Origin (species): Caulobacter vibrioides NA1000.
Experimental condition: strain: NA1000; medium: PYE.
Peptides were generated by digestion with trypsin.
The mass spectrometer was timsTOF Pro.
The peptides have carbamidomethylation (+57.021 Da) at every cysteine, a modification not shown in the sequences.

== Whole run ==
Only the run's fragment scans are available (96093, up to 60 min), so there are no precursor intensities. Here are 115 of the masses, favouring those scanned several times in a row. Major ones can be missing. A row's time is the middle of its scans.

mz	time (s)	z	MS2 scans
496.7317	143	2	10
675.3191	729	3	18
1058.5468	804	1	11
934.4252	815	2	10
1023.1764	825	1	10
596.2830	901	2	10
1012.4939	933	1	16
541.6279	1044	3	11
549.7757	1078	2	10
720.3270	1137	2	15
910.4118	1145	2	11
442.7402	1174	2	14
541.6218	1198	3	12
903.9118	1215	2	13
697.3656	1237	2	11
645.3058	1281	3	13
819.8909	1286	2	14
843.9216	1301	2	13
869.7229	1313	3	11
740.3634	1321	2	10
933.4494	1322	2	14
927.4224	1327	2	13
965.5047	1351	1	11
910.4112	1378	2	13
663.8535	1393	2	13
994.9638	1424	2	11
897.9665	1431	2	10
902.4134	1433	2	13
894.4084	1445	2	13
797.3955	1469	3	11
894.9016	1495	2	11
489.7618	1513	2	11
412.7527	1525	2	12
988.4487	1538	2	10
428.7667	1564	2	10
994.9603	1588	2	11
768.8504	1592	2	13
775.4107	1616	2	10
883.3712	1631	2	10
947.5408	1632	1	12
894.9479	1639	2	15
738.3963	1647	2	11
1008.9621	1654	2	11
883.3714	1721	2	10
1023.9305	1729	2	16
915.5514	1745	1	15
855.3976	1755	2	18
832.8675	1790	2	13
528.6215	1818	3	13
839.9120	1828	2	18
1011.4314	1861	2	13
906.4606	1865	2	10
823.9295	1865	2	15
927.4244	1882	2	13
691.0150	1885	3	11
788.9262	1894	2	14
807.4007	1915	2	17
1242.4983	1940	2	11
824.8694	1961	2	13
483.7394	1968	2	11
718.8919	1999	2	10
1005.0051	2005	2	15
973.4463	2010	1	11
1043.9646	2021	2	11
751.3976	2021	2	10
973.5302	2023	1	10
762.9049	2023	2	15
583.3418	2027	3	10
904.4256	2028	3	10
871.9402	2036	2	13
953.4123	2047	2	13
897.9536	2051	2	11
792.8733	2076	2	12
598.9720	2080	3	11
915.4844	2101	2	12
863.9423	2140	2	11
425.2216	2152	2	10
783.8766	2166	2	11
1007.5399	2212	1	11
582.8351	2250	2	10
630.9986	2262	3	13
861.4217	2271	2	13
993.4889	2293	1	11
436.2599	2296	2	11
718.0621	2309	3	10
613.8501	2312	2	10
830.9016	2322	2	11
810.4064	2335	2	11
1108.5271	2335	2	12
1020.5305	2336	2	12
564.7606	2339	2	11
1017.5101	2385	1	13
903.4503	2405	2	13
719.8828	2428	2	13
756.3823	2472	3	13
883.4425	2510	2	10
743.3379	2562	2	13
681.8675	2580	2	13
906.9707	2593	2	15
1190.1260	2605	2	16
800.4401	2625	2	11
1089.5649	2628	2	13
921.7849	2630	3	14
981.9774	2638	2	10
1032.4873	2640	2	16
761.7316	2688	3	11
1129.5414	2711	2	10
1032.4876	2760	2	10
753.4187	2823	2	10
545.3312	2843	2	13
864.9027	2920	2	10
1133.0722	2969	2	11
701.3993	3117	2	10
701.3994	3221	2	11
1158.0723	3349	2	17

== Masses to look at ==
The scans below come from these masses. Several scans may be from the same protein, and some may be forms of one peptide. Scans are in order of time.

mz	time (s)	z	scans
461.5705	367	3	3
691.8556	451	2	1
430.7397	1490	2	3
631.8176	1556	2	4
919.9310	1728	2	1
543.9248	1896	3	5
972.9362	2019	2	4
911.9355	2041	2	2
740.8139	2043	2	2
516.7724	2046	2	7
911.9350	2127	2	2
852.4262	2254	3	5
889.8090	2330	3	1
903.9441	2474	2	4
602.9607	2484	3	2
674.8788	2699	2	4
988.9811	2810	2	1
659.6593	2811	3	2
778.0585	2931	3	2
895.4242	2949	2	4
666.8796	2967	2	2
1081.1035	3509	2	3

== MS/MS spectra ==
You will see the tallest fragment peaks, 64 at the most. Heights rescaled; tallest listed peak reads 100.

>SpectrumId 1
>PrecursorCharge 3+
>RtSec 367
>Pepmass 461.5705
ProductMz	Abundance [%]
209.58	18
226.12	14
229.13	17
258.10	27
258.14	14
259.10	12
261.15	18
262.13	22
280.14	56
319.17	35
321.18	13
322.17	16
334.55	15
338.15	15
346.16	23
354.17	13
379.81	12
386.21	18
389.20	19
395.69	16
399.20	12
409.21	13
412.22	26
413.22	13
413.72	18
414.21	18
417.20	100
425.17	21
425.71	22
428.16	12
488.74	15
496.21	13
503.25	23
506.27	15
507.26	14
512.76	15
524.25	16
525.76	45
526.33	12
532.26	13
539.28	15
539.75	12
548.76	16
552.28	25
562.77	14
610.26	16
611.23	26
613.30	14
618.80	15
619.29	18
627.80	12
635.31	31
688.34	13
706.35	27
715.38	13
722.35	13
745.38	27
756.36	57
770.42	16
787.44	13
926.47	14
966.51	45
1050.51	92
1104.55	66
Sequence: AAHHPISHAEANK
Confidence: high
Protein: Thioredoxin reductase (CCNA_02964, A0A0H3CAF0)
Fragment assignments: 261.15 (y2), 262.13 (b3-18), 280.14 (b3), 389.20 (a4), 414.21 (y11(3+)), 417.20 (b4), 506.27 (internal PISHA), 552.28 (y10(2+)), 618.80 (b12(2+)), 619.29 (b12(2+) 13C), 635.31 (internal PISHAE), 756.36 (y7), 966.51 (y9)

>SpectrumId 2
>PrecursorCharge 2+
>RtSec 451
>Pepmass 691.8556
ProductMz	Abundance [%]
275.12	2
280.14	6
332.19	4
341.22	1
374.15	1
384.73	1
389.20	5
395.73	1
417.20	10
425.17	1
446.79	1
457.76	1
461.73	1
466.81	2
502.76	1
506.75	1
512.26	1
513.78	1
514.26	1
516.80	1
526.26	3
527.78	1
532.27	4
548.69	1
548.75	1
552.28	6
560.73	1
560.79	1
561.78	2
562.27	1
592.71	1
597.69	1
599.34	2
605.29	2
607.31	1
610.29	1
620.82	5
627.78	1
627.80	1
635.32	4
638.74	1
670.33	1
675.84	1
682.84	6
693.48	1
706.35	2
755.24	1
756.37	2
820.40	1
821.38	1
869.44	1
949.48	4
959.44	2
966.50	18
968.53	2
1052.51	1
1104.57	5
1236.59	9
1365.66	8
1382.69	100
The same neutral mass as scan 1, in a different charge state. Recurring here: scan 1's b3, b4, y7, y9 and y10(2+).
Sequence: AAHHPISHAEANK
Confidence: high
Protein: Thioredoxin reductase (CCNA_02964, A0A0H3CAF0)
Fragment assignments: 280.14 (b3), 332.19 (y3), 389.20 (a4), 417.20 (b4), 461.73 (b9(2+)), 514.26 (y5-18), 526.26 (b10(2+)), 532.27 (y5), 552.28 (y10(2+)), 561.78 (b11(2+)), 610.29 (b12-17(2+)), 620.82 (y11(2+)), 635.32 (internal PISHAE), 682.84 (precursor-18(2+)), 756.37 (y7), 869.44 (y8), 949.48 (y9-17), 966.50 (y9), 1236.59 (b12), 1382.69 (precursor)

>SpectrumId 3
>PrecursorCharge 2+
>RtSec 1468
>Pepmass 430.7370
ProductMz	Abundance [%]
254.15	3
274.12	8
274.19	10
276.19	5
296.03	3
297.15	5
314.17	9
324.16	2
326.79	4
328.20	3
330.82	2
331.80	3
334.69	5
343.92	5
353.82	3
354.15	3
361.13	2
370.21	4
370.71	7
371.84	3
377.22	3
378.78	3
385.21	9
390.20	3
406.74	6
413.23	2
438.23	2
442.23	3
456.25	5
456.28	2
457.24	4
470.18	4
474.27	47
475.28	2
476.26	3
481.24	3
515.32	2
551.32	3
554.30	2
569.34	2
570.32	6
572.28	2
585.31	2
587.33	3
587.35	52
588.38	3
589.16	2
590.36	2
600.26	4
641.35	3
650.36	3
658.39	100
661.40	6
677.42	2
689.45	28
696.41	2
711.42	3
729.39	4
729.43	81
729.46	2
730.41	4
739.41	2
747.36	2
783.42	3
Sequence: MAALEAVR
Confidence: very high
Protein: Thioredoxin reductase (CCNA_02964, A0A0H3CAF0)
Fragment assignments: 274.12 (b3), 274.19 (y2), 314.17 (internal ALE), 328.20 (y3-17), 385.21 (internal AALE), 456.25 (y4-18), 457.24 (y4-17), 474.27 (y4), 569.34 (y5-18), 570.32 (y5-17), 587.35 (y5), 641.35 (y6-17), 658.39 (y6), 711.42 (y7-18), 729.43 (y7)

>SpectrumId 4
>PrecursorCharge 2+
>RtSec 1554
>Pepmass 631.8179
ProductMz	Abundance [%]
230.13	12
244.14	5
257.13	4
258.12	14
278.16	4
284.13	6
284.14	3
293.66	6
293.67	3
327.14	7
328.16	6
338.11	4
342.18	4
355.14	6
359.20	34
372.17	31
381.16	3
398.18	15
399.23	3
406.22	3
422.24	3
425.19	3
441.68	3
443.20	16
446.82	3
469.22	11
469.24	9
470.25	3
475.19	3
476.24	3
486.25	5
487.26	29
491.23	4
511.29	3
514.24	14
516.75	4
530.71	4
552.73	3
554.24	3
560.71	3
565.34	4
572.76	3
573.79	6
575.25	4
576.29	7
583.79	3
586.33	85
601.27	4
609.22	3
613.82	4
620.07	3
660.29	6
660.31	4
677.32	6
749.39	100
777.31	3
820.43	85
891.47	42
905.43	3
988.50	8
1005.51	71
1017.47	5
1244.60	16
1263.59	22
Sequence: AWNAAYVQPSR
Confidence: very high
Protein: Glycine--tRNA ligase alpha subunit (glyQ, B8H516)
Fragment assignments: 230.13 (a2), 244.14 (y2-18), 257.13 (internal NAA), 258.12 (b2), 293.67 (y5(2+)), 342.18 (y3-17), 355.14 (b3-17), 359.20 (y3), 372.17 (b3), 425.19 (b4-18), 443.20 (b4), 486.25 (a5), 487.26 (y4), 514.24 (b5), 586.33 (y5), 660.29 (b6-17), 677.32 (b6), 749.39 (y6), 820.43 (y7), 891.47 (y8), 988.50 (y9-17), 1005.51 (y9)

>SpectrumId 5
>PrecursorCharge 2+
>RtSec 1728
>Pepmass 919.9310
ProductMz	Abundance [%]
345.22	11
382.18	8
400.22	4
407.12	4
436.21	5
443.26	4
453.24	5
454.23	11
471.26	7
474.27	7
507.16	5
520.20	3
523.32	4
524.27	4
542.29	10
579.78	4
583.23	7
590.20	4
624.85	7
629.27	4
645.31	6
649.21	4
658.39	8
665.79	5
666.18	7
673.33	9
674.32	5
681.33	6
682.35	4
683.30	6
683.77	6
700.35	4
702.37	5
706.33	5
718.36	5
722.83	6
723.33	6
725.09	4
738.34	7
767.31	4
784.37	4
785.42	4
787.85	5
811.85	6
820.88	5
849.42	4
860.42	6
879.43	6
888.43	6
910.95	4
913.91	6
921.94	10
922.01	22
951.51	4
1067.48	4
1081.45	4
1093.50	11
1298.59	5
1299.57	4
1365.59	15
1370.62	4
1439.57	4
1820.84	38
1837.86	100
Sequence: QAVTAAGM[+15.9949]GCM[+15.9949]AALEAVR
Confidence: high
Protein: Thioredoxin reductase (CCNA_02964, A0A0H3CAF0)
Fragment assignments: 345.22 (y3), 400.22 (b4), 443.26 (a5), 453.24 (b5-18), 454.23 (b5-17), 471.26 (b5), 474.27 (y4), 542.29 (b6), 658.39 (y6), 682.35 (b8-64), 1093.50 (y10), 1365.59 (b14)

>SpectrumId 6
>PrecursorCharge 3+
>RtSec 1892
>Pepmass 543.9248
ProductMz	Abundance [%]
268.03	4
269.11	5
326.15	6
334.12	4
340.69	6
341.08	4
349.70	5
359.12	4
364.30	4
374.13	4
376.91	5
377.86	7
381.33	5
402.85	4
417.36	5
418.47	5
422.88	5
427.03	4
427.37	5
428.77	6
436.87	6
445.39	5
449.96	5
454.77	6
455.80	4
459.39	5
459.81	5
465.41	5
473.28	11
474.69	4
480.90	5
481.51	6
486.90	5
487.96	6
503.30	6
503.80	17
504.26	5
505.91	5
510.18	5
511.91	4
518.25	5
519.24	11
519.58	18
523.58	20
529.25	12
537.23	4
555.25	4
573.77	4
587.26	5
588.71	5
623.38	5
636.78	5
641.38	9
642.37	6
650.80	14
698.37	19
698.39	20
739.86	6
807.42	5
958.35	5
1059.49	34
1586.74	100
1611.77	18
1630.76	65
Sequence: not identified

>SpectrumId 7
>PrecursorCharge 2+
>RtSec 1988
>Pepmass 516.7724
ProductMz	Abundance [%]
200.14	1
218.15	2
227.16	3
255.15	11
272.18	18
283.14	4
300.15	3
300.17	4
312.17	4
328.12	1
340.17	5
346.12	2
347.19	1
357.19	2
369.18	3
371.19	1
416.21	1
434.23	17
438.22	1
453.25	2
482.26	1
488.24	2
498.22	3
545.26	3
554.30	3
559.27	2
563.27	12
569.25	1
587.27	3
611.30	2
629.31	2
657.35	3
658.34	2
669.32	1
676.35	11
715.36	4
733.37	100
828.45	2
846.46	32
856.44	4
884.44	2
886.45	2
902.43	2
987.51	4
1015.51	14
Sequence: WLGLESEAK
Confidence: very high
Protein: Thioredoxin reductase (CCNA_02964, A0A0H3CAF0)
Fragment assignments: 218.15 (y2), 272.18 (a2), 300.15 (internal GLE), 300.17 (b2), 347.19 (y3), 357.19 (b3), 416.21 (y4-18), 434.23 (y4), 545.26 (y5-18), 563.27 (y5), 658.34 (y6-18), 676.35 (y6), 715.36 (y7-18), 733.37 (y7), 828.45 (y8-18), 846.46 (y8)

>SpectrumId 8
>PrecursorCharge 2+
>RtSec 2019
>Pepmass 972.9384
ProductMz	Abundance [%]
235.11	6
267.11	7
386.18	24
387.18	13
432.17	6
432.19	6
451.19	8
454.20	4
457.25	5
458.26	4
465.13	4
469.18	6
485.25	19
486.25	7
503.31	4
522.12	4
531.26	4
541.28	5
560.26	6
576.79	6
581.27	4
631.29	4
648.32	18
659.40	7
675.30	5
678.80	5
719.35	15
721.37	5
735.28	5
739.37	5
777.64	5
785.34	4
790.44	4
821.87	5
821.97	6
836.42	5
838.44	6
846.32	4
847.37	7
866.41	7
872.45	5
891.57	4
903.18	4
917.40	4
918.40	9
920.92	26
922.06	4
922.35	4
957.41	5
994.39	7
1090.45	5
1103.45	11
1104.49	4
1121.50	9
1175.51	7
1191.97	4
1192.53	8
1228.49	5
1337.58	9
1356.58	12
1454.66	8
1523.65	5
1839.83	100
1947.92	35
Sequence: unassigned

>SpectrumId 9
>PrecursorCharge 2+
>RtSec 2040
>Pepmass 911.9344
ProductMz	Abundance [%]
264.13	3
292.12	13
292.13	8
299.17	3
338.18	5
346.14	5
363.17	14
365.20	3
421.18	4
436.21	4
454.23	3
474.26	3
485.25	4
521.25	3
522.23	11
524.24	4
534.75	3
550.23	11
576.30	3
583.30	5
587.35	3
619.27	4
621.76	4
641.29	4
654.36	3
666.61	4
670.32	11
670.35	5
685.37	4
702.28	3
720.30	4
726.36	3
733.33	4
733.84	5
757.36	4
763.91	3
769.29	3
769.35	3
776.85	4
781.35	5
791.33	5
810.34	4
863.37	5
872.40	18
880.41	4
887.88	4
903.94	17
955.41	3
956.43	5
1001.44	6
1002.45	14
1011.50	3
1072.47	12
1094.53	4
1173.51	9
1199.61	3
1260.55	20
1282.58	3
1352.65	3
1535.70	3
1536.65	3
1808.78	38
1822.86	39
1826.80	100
Sequence: QAVTAAGM[+15.9949]GCMAALEAVR
Confidence: low
Alternative assignments: QAVTAAGMGCM[+15.9949]AALEAVR, very low
Same sequence; the site is what is uncertain.
Protein: Thioredoxin reductase (CCNA_02964, A0A0H3CAF0), if the peptide is right
Fragment assignments (top candidate): 299.17 (b3), 454.23 (b5-17), 474.26 (y4), 587.35 (y5), 641.29 (y12(2+)), 1822.86 (precursor)

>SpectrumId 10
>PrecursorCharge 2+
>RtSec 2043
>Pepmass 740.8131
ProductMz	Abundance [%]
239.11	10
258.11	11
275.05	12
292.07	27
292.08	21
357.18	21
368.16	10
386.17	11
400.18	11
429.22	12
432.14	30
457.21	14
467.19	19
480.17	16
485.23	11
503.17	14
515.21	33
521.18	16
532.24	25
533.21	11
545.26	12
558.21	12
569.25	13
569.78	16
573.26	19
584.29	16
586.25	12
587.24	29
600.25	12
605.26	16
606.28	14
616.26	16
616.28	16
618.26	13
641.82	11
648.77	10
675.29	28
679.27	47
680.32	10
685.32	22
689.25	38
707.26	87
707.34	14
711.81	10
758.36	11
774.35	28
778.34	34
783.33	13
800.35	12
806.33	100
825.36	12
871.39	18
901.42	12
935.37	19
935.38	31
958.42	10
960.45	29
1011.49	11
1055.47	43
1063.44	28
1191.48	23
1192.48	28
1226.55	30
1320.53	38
Sequence: MCASAWVEQQEAA
Confidence: very high
Protein: Glycine--tRNA ligase alpha subunit (glyQ, B8H516)
Fragment assignments: 292.08 (b2), 357.18 (internal VEQ), 368.16 (internal EQQ-18), 386.17 (internal EQQ), 400.18 (y4-18), 432.14 (b4-18), 503.17 (b5-18), 515.21 (internal EQQE), 521.18 (b5), 675.29 (y6), 679.27 (a6), 689.25 (b6-18), 707.26 (b6), 774.35 (y7), 778.34 (a7), 806.33 (b7), 935.37 (b8), 960.45 (y8), 1063.44 (b9), 1191.48 (b10), 1192.48 (b10 13C), 1320.53 (b11)

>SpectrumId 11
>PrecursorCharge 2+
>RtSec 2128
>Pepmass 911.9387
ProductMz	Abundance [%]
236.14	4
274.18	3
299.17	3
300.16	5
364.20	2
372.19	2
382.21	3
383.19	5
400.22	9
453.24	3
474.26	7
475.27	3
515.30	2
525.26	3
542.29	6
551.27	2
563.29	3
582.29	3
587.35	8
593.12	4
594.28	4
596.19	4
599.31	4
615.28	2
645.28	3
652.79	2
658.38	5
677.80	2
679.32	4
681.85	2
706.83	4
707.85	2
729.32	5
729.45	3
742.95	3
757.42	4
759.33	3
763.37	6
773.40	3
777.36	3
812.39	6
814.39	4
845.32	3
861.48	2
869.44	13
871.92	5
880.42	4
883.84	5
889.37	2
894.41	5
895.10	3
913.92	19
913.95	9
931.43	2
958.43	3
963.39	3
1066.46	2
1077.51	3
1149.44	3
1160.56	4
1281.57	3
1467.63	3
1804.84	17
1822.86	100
Against scan 5, this peptide measures about 15.98 Da lighter. Recurring here: scan 5's b4, b6, y4 and y6. Shifted by that mass: that scan's y10 to 1077.51.
Sequence: QAVTAAGM[+15.9949]GCMAALEAVR
Confidence: very high
Protein: Thioredoxin reductase (CCNA_02964, A0A0H3CAF0)
Fragment assignments: 274.18 (y2), 299.17 (b3), 300.16 (internal EAV), 382.21 (b4-18), 383.19 (b4-17), 400.22 (b4), 453.24 (b5-18), 474.26 (y4), 525.26 (b6-17), 542.29 (b6), 582.29 (b7-17), 587.35 (y5), 599.31 (b7), 658.38 (y6), 729.32 (b8-17), 812.39 (y16(2+)), 963.39 (b10), 1077.51 (y10), 1281.57 (y12)

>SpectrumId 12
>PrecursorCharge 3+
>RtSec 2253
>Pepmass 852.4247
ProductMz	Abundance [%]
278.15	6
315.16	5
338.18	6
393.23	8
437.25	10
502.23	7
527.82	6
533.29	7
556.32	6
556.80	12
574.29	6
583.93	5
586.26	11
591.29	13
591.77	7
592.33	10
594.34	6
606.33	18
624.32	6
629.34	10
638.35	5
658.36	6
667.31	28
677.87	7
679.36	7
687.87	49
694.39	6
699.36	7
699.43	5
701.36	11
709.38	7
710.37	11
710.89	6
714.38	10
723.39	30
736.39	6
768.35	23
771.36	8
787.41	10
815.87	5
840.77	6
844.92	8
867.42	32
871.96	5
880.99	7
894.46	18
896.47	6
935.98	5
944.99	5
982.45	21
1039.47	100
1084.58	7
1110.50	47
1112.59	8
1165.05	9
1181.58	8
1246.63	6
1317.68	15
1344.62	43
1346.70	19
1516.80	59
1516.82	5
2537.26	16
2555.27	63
Sequence: VKPGTASTAIEGVYAAGDVTDDVYR
Confidence: high
Protein: Thioredoxin reductase (CCNA_02964, A0A0H3CAF0)
Fragment assignments: 338.18 (y2), 437.25 (y3), 556.80 (b12(2+)), 606.33 (b13(2+)), 667.31 (y5), 679.36 (b14-17(2+)), 687.87 (b14(2+)), 714.38 (b15-18(2+)), 723.39 (b15(2+)), 768.35 (y6), 787.41 (b17(2+)), 844.92 (b18(2+)), 867.42 (y7), 894.46 (b19(2+)), 935.98 (b20-18(2+)), 944.99 (b20(2+)), 982.45 (y8), 1039.47 (y9), 1110.50 (y10), 1112.59 (b12), 1344.62 (y12), 1516.80 (b16), 2555.27 (precursor)

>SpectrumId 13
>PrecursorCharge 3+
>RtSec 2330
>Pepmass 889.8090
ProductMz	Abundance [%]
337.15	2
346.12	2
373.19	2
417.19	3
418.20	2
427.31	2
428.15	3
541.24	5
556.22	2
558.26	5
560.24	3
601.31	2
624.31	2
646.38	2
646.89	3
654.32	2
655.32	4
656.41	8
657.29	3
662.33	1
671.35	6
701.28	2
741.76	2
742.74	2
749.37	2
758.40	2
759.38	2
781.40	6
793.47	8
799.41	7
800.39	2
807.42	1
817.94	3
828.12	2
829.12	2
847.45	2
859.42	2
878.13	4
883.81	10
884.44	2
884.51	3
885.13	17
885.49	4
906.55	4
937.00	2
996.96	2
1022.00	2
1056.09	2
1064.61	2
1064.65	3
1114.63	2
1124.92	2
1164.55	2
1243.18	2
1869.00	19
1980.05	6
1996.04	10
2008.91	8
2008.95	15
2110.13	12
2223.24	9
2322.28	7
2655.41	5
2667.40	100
Sequence: QGCVILQPHDVEVGAGTLHPATVLR
Confidence: very high
Protein: Glycine--tRNA ligase alpha subunit (glyQ, B8H516)
Fragment assignments: 346.12 (b3), 373.19 (internal CVI), 428.15 (b4-17), 541.24 (b5-17), 558.26 (b5), 624.31 (b11(2+)), 646.38 (y13(2+)), 646.89 (y13(2+) 13C), 654.32 (b6-17), 656.41 (y6), 671.35 (b6), 781.40 (b7-18), 793.47 (y7), 799.41 (b7), 817.94 (y16(2+)), 883.81 (precursor-18(3+)), 906.55 (y8), 1064.61 (y10), 1869.00 (y18), 1980.05 (y19-17), 2110.13 (y20), 2223.24 (y21), 2322.28 (y22), 2667.40 (precursor)

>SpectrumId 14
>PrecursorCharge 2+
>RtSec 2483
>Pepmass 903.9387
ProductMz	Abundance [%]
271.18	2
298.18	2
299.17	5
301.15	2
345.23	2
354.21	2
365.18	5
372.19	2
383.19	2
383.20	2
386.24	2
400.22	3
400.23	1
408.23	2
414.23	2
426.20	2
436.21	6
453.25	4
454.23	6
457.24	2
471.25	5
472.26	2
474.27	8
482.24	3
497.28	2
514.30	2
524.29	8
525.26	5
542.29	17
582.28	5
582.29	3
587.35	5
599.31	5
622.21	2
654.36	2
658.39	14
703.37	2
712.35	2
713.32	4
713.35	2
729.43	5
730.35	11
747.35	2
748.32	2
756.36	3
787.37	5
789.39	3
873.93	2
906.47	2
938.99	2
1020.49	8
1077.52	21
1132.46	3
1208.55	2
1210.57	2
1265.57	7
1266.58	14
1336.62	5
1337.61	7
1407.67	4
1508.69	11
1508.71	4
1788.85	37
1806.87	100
Relative to scan 11, this peptide measures about 16.00 Da lighter. Shared peaks include that scan's b3, b4, b6, b7, y4, y5, y6 and y10. Shifted by that mass: that scan's y12 to 1265.57.
Sequence: QAVTAAGMGCMAALEAVR
Confidence: very high
Protein: Thioredoxin reductase (CCNA_02964, A0A0H3CAF0)
Fragment assignments: 271.18 (a3), 299.17 (b3), 301.15 (internal TAAG), 345.23 (y3), 383.19 (b4-17), 400.22 (b4), 453.25 (b5-18), 454.23 (b5-17), 457.24 (y4-17), 471.25 (b5), 474.27 (y4), 514.30 (a6), 524.29 (b6-18), 525.26 (b6-17), 542.29 (b6), 582.28 (b7-17), 587.35 (y5), 599.31 (b7), 658.39 (y6), 712.35 (b8-18), 713.32 (b8-17), 729.43 (y7), 730.35 (b8), 787.37 (b9), 1020.49 (y9), 1077.52 (y10), 1132.46 (b12-17), 1208.55 (y11), 1265.57 (y12), 1336.62 (y13), 1337.61 (y13 13C), 1407.67 (y14), 1508.71 (y15), 1806.87 (precursor)

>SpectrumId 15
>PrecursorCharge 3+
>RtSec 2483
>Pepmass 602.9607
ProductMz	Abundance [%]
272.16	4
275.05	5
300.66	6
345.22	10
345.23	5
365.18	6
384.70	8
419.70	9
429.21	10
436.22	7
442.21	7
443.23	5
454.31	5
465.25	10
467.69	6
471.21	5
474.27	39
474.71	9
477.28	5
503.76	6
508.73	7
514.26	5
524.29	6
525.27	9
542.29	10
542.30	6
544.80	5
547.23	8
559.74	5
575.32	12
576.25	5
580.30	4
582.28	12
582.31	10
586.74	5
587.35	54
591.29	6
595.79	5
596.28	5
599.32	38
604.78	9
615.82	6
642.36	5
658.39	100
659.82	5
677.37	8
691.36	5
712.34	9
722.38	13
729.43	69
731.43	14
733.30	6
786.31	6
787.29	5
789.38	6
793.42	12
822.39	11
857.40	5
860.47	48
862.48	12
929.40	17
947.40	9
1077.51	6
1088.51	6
The same neutral mass as scan 14, at another charge and at about the same time. Shared peaks include scan 14's b6, b7, y3, y4, y5, y6, y7 and y10.
Sequence: QAVTAAGMGCMAALEAVR
Confidence: very high
Protein: Thioredoxin reductase (CCNA_02964, A0A0H3CAF0)
Fragment assignments: 272.16 (internal AVT), 345.23 (y3), 474.27 (y4), 524.29 (b6-18), 525.27 (b6-17), 542.29 (b6), 582.28 (b7-17), 587.35 (y5), 599.32 (b7), 604.78 (y11(2+)), 658.39 (y6), 659.82 (y13-18(2+)), 712.34 (b8-18), 729.43 (y7), 860.47 (y8), 929.40 (b10-18), 947.40 (b10), 1077.51 (y10)

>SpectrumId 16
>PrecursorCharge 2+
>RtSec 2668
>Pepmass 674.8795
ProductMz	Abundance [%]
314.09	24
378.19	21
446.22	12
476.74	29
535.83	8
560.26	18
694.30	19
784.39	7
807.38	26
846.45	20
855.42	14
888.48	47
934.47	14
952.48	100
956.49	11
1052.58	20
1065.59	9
Sequence: ALVLPAYDM[+15.9949]VLK
Confidence: high
Protein: Glycine--tRNA ligase alpha subunit (glyQ, B8H516)
Fragment assignments: 476.74 (y8(2+)), 784.39 (y6), 855.42 (y7), 888.48 (y8-64), 934.47 (y8-18), 952.48 (y8)

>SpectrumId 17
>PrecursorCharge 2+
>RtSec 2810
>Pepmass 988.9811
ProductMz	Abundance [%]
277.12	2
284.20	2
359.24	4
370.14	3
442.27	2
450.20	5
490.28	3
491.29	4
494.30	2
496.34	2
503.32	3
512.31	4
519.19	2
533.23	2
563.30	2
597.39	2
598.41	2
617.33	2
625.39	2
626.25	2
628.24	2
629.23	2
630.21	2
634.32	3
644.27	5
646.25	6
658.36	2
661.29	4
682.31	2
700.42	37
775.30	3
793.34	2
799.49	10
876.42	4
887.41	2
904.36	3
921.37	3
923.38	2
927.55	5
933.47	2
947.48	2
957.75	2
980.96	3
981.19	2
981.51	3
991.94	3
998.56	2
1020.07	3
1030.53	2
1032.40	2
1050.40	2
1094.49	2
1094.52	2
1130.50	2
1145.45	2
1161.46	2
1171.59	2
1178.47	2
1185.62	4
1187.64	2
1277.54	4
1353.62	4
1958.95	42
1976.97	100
Sequence: QQFEQMEEQVPLMLAR
Confidence: very high
Protein: Glycine--tRNA ligase alpha subunit (glyQ, B8H516)
Fragment assignments: 359.24 (y3), 490.28 (y4), 533.23 (b4), 644.27 (b5-17), 661.29 (b5), 700.42 (y6), 775.30 (b6-17), 799.49 (y7), 921.37 (b7), 927.55 (y8), 1032.40 (b8-18), 1161.46 (b9-17), 1178.47 (b9), 1185.62 (y10), 1277.54 (b10)
Likely co-fragmented peptide: IIGIDLGTTNSCVAIMDGK, 2+, precursor 989.51. Ions: 284.20 (b3), 450.20 (y4), 512.31 (b5), 625.39 (b6), 634.32 (y6), 1094.49 (y10)

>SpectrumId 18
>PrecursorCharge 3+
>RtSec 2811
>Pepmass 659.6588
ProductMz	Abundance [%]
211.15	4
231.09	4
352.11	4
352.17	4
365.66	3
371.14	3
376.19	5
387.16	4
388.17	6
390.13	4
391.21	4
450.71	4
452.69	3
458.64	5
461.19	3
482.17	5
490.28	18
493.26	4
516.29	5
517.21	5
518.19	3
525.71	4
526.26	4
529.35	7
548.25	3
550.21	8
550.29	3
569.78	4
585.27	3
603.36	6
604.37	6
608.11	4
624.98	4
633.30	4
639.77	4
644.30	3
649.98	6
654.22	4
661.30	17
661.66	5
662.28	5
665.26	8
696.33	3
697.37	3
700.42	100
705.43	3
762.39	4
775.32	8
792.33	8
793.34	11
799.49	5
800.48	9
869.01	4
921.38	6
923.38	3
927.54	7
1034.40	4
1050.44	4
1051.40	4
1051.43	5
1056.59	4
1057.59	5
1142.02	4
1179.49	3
The same neutral mass as scan 17, in a different charge state and at about the same time. Recurring here: that scan's b5, b7, y4, y6, y7 and y8.
Sequence: QQFEQMEEQVPLMLAR
Confidence: very high
Protein: Glycine--tRNA ligase alpha subunit (glyQ, B8H516)
Fragment assignments: 376.19 (a3), 387.16 (b3-17), 390.13 (internal MEE), 490.28 (y4), 518.19 (internal EQME), 603.36 (y5), 633.30 (a5), 661.30 (b5), 700.42 (y6), 775.32 (b6-17), 792.33 (b6), 799.49 (y7), 921.38 (b7), 927.54 (y8), 1050.44 (b8), 1056.59 (y9), 1057.59 (y9 13C)

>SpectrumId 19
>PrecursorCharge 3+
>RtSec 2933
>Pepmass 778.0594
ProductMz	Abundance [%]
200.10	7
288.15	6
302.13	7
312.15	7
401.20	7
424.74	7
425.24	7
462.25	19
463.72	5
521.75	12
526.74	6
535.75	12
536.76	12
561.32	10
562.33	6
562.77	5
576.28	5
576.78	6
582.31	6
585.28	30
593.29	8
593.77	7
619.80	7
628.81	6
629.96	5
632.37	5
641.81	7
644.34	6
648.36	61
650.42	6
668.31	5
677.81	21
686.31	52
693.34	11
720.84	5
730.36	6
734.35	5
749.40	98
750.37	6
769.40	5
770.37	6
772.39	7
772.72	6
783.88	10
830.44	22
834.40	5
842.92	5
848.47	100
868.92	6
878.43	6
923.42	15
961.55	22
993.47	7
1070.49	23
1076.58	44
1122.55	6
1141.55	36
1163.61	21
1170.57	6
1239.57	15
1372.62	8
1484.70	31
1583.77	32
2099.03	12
Sequence: AQAEHVGTEFVSDIVTSVDLSK
Confidence: very high
Protein: Thioredoxin reductase (CCNA_02964, A0A0H3CAF0)
Fragment assignments: 200.10 (b2), 302.13 (internal VSD), 424.74 (y8(2+)), 462.25 (y4), 526.74 (b10-18(2+)), 535.75 (b10(2+)), 561.32 (y5), 576.28 (b11-18(2+)), 576.78 (b11-17(2+)), 582.31 (y11(2+)), 585.28 (b11(2+)), 619.80 (b12-18(2+)), 628.81 (b12(2+)), 648.36 (y6), 686.31 (b13(2+)), 693.34 (b7), 734.35 (b14-17(2+)), 749.40 (y7), 772.39 (precursor-17(3+)), 783.88 (b15-17(2+)), 834.40 (b16-17(2+)), 842.92 (b16(2+)), 848.47 (y8), 923.42 (b9), 961.55 (y9), 993.47 (b19(2+)), 1070.49 (b10), 1076.58 (y10), 1122.55 (y21-17(2+)), 1163.61 (y11), 1239.57 (b12-17), 1484.70 (b14), 1583.77 (b15), 2099.03 (b20)

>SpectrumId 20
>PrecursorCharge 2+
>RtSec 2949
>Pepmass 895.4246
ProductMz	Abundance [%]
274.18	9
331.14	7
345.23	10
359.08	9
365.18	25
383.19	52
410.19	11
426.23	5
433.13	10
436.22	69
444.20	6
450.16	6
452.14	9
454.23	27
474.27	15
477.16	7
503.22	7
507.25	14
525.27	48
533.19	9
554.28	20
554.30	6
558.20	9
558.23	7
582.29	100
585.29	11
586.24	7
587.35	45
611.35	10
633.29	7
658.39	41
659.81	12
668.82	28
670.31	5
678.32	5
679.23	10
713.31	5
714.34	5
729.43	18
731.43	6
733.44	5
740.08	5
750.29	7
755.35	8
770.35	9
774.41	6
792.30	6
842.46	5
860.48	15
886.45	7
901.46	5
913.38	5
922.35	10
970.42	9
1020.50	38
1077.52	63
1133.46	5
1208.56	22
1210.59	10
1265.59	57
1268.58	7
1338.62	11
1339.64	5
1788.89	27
Compared with scan 15, this peptide measures about 17.03 Da lighter. Recurring here: scan 15's y3, y4, y5, y6, y7 and y10. Moved by the same mass: that scan's b6 to 525.27, b7 to 582.29.
Sequence: [-17.0265]-QAVTAAGMGCMAALEAVR
Confidence: very high
Protein: Thioredoxin reductase (CCNA_02964, A0A0H3CAF0)
Fragment assignments: 274.18 (y2), 331.14 (internal AAGM), 345.23 (y3), 365.18 (b4-18), 383.19 (b4), 436.22 (b5-18), 454.23 (b5), 474.27 (y4), 507.25 (b6-18), 525.27 (b6), 582.29 (b7), 587.35 (y5), 633.29 (y12(2+)), 658.39 (y6), 659.81 (y13-18(2+)), 668.82 (y13(2+)), 729.43 (y7), 770.35 (b9), 842.46 (y8-18), 1020.50 (y9), 1077.52 (y10), 1208.56 (y11), 1265.59 (y12)

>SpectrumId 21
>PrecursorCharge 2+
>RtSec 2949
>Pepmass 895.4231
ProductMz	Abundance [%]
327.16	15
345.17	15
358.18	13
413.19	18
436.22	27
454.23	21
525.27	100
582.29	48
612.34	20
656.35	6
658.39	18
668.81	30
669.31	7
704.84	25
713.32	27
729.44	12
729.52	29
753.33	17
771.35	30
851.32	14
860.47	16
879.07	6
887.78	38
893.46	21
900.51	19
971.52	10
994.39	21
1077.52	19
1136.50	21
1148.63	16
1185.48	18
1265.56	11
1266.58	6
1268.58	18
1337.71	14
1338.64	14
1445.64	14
The same precursor as scan 20 and at about the same time. The peaks in common include that scan's b5, b6, b7, y6, y7, y10, y12 and y13(2+).
Sequence: [-17.0265]-QAVTAAGMGCMAALEAVR
Confidence: high
Protein: Thioredoxin reductase (CCNA_02964, A0A0H3CAF0)
Fragment assignments: 436.22 (b5-18), 454.23 (b5), 525.27 (b6), 582.29 (b7), 658.39 (y6), 668.81 (y13(2+)), 713.32 (b8), 729.44 (y7), 753.33 (b9-17), 860.47 (y8), 1077.52 (y10), 1185.48 (b13-18), 1265.56 (y12), 1445.64 (b15)

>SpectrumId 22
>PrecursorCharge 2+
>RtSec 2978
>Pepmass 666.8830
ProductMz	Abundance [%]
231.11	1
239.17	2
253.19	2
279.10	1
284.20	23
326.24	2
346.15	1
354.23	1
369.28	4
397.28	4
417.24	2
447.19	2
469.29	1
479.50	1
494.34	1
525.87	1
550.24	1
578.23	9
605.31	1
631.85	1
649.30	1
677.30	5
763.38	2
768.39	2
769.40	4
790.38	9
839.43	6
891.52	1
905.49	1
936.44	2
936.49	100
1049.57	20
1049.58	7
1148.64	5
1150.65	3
Against scan 16, the neutral mass is about 15.99 Da lighter. Moved by the same mass: scan 16's y6 to 768.39, y7 to 839.43, y8 to 936.49.
Sequence: ALVLPAYDMVLK
Confidence: high
Protein: Glycine--tRNA ligase alpha subunit (glyQ, B8H516)
Fragment assignments: 279.10 (internal YD), 284.20 (b3), 369.28 (a4), 397.28 (b4), 494.34 (b5), 578.23 (internal PAYDM), 677.30 (internal PAYDMV), 768.39 (y6), 839.43 (y7), 936.49 (y8), 1049.57 (y9), 1148.64 (y10)

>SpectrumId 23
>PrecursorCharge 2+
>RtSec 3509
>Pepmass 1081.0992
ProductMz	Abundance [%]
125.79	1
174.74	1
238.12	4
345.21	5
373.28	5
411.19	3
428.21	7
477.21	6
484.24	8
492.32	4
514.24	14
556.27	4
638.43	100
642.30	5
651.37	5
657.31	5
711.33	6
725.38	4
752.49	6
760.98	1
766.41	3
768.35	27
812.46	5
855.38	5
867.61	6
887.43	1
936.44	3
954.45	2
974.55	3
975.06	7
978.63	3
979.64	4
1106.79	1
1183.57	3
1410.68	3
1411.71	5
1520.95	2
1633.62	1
Sequence: none found

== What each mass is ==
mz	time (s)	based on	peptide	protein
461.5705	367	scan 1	AAHHPISHAEANK	Thioredoxin reductase (A0A0H3CAF0)
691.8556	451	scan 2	AAHHPISHAEANK	Thioredoxin reductase (A0A0H3CAF0)
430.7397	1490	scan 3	MAALEAVR	Thioredoxin reductase (A0A0H3CAF0)
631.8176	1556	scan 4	AWNAAYVQPSR	glyQ
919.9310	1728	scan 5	QAVTAAGM[+15.9949]GCM[+15.9949]AALEAVR	Thioredoxin reductase (A0A0H3CAF0)
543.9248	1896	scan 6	unlabelled	-
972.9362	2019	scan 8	unlabelled	-
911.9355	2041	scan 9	QAVTAAGM[+15.9949]GCMAALEAVR (only a guess)	Thioredoxin reductase (A0A0H3CAF0), if the peptide is right
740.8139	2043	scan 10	MCASAWVEQQEAA	glyQ
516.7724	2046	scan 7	WLGLESEAK	Thioredoxin reductase (A0A0H3CAF0)
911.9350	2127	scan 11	QAVTAAGM[+15.9949]GCMAALEAVR	Thioredoxin reductase (A0A0H3CAF0)
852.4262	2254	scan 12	VKPGTASTAIEGVYAAGDVTDDVYR	Thioredoxin reductase (A0A0H3CAF0)
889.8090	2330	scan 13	QGCVILQPHDVEVGAGTLHPATVLR	glyQ
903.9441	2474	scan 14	QAVTAAGMGCMAALEAVR	Thioredoxin reductase (A0A0H3CAF0)
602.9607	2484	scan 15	QAVTAAGMGCMAALEAVR	Thioredoxin reductase (A0A0H3CAF0)
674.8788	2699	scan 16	ALVLPAYDM[+15.9949]VLK	glyQ
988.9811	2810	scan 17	QQFEQMEEQVPLMLAR	glyQ
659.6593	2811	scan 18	QQFEQMEEQVPLMLAR	glyQ
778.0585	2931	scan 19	AQAEHVGTEFVSDIVTSVDLSK	Thioredoxin reductase (A0A0H3CAF0)
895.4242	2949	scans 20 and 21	[-17.0265]-QAVTAAGMGCMAALEAVR	Thioredoxin reductase (A0A0H3CAF0)
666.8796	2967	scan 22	ALVLPAYDMVLK	glyQ
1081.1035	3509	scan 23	unlabelled	-

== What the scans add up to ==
- Scans 1, 2, 3, 5, 7, 11, 12, 14, 15, 19, 20 and 21: 6 peptides of Thioredoxin reductase (CCNA_02964, A0A0H3CAF0). These scans cover residues 73-94, 122-130, 268-310 and 319-331 of its 335 residues. Scan 9 may belong here too.
- Scans 4, 10, 13, 16, 17, 18 and 22: 5 peptides of Glycine--tRNA ligase alpha subunit (glyQ, B8H516). These scans cover residues 23-47, 53-63, 223-238, 244-255 and 287-299 of its 299 residues.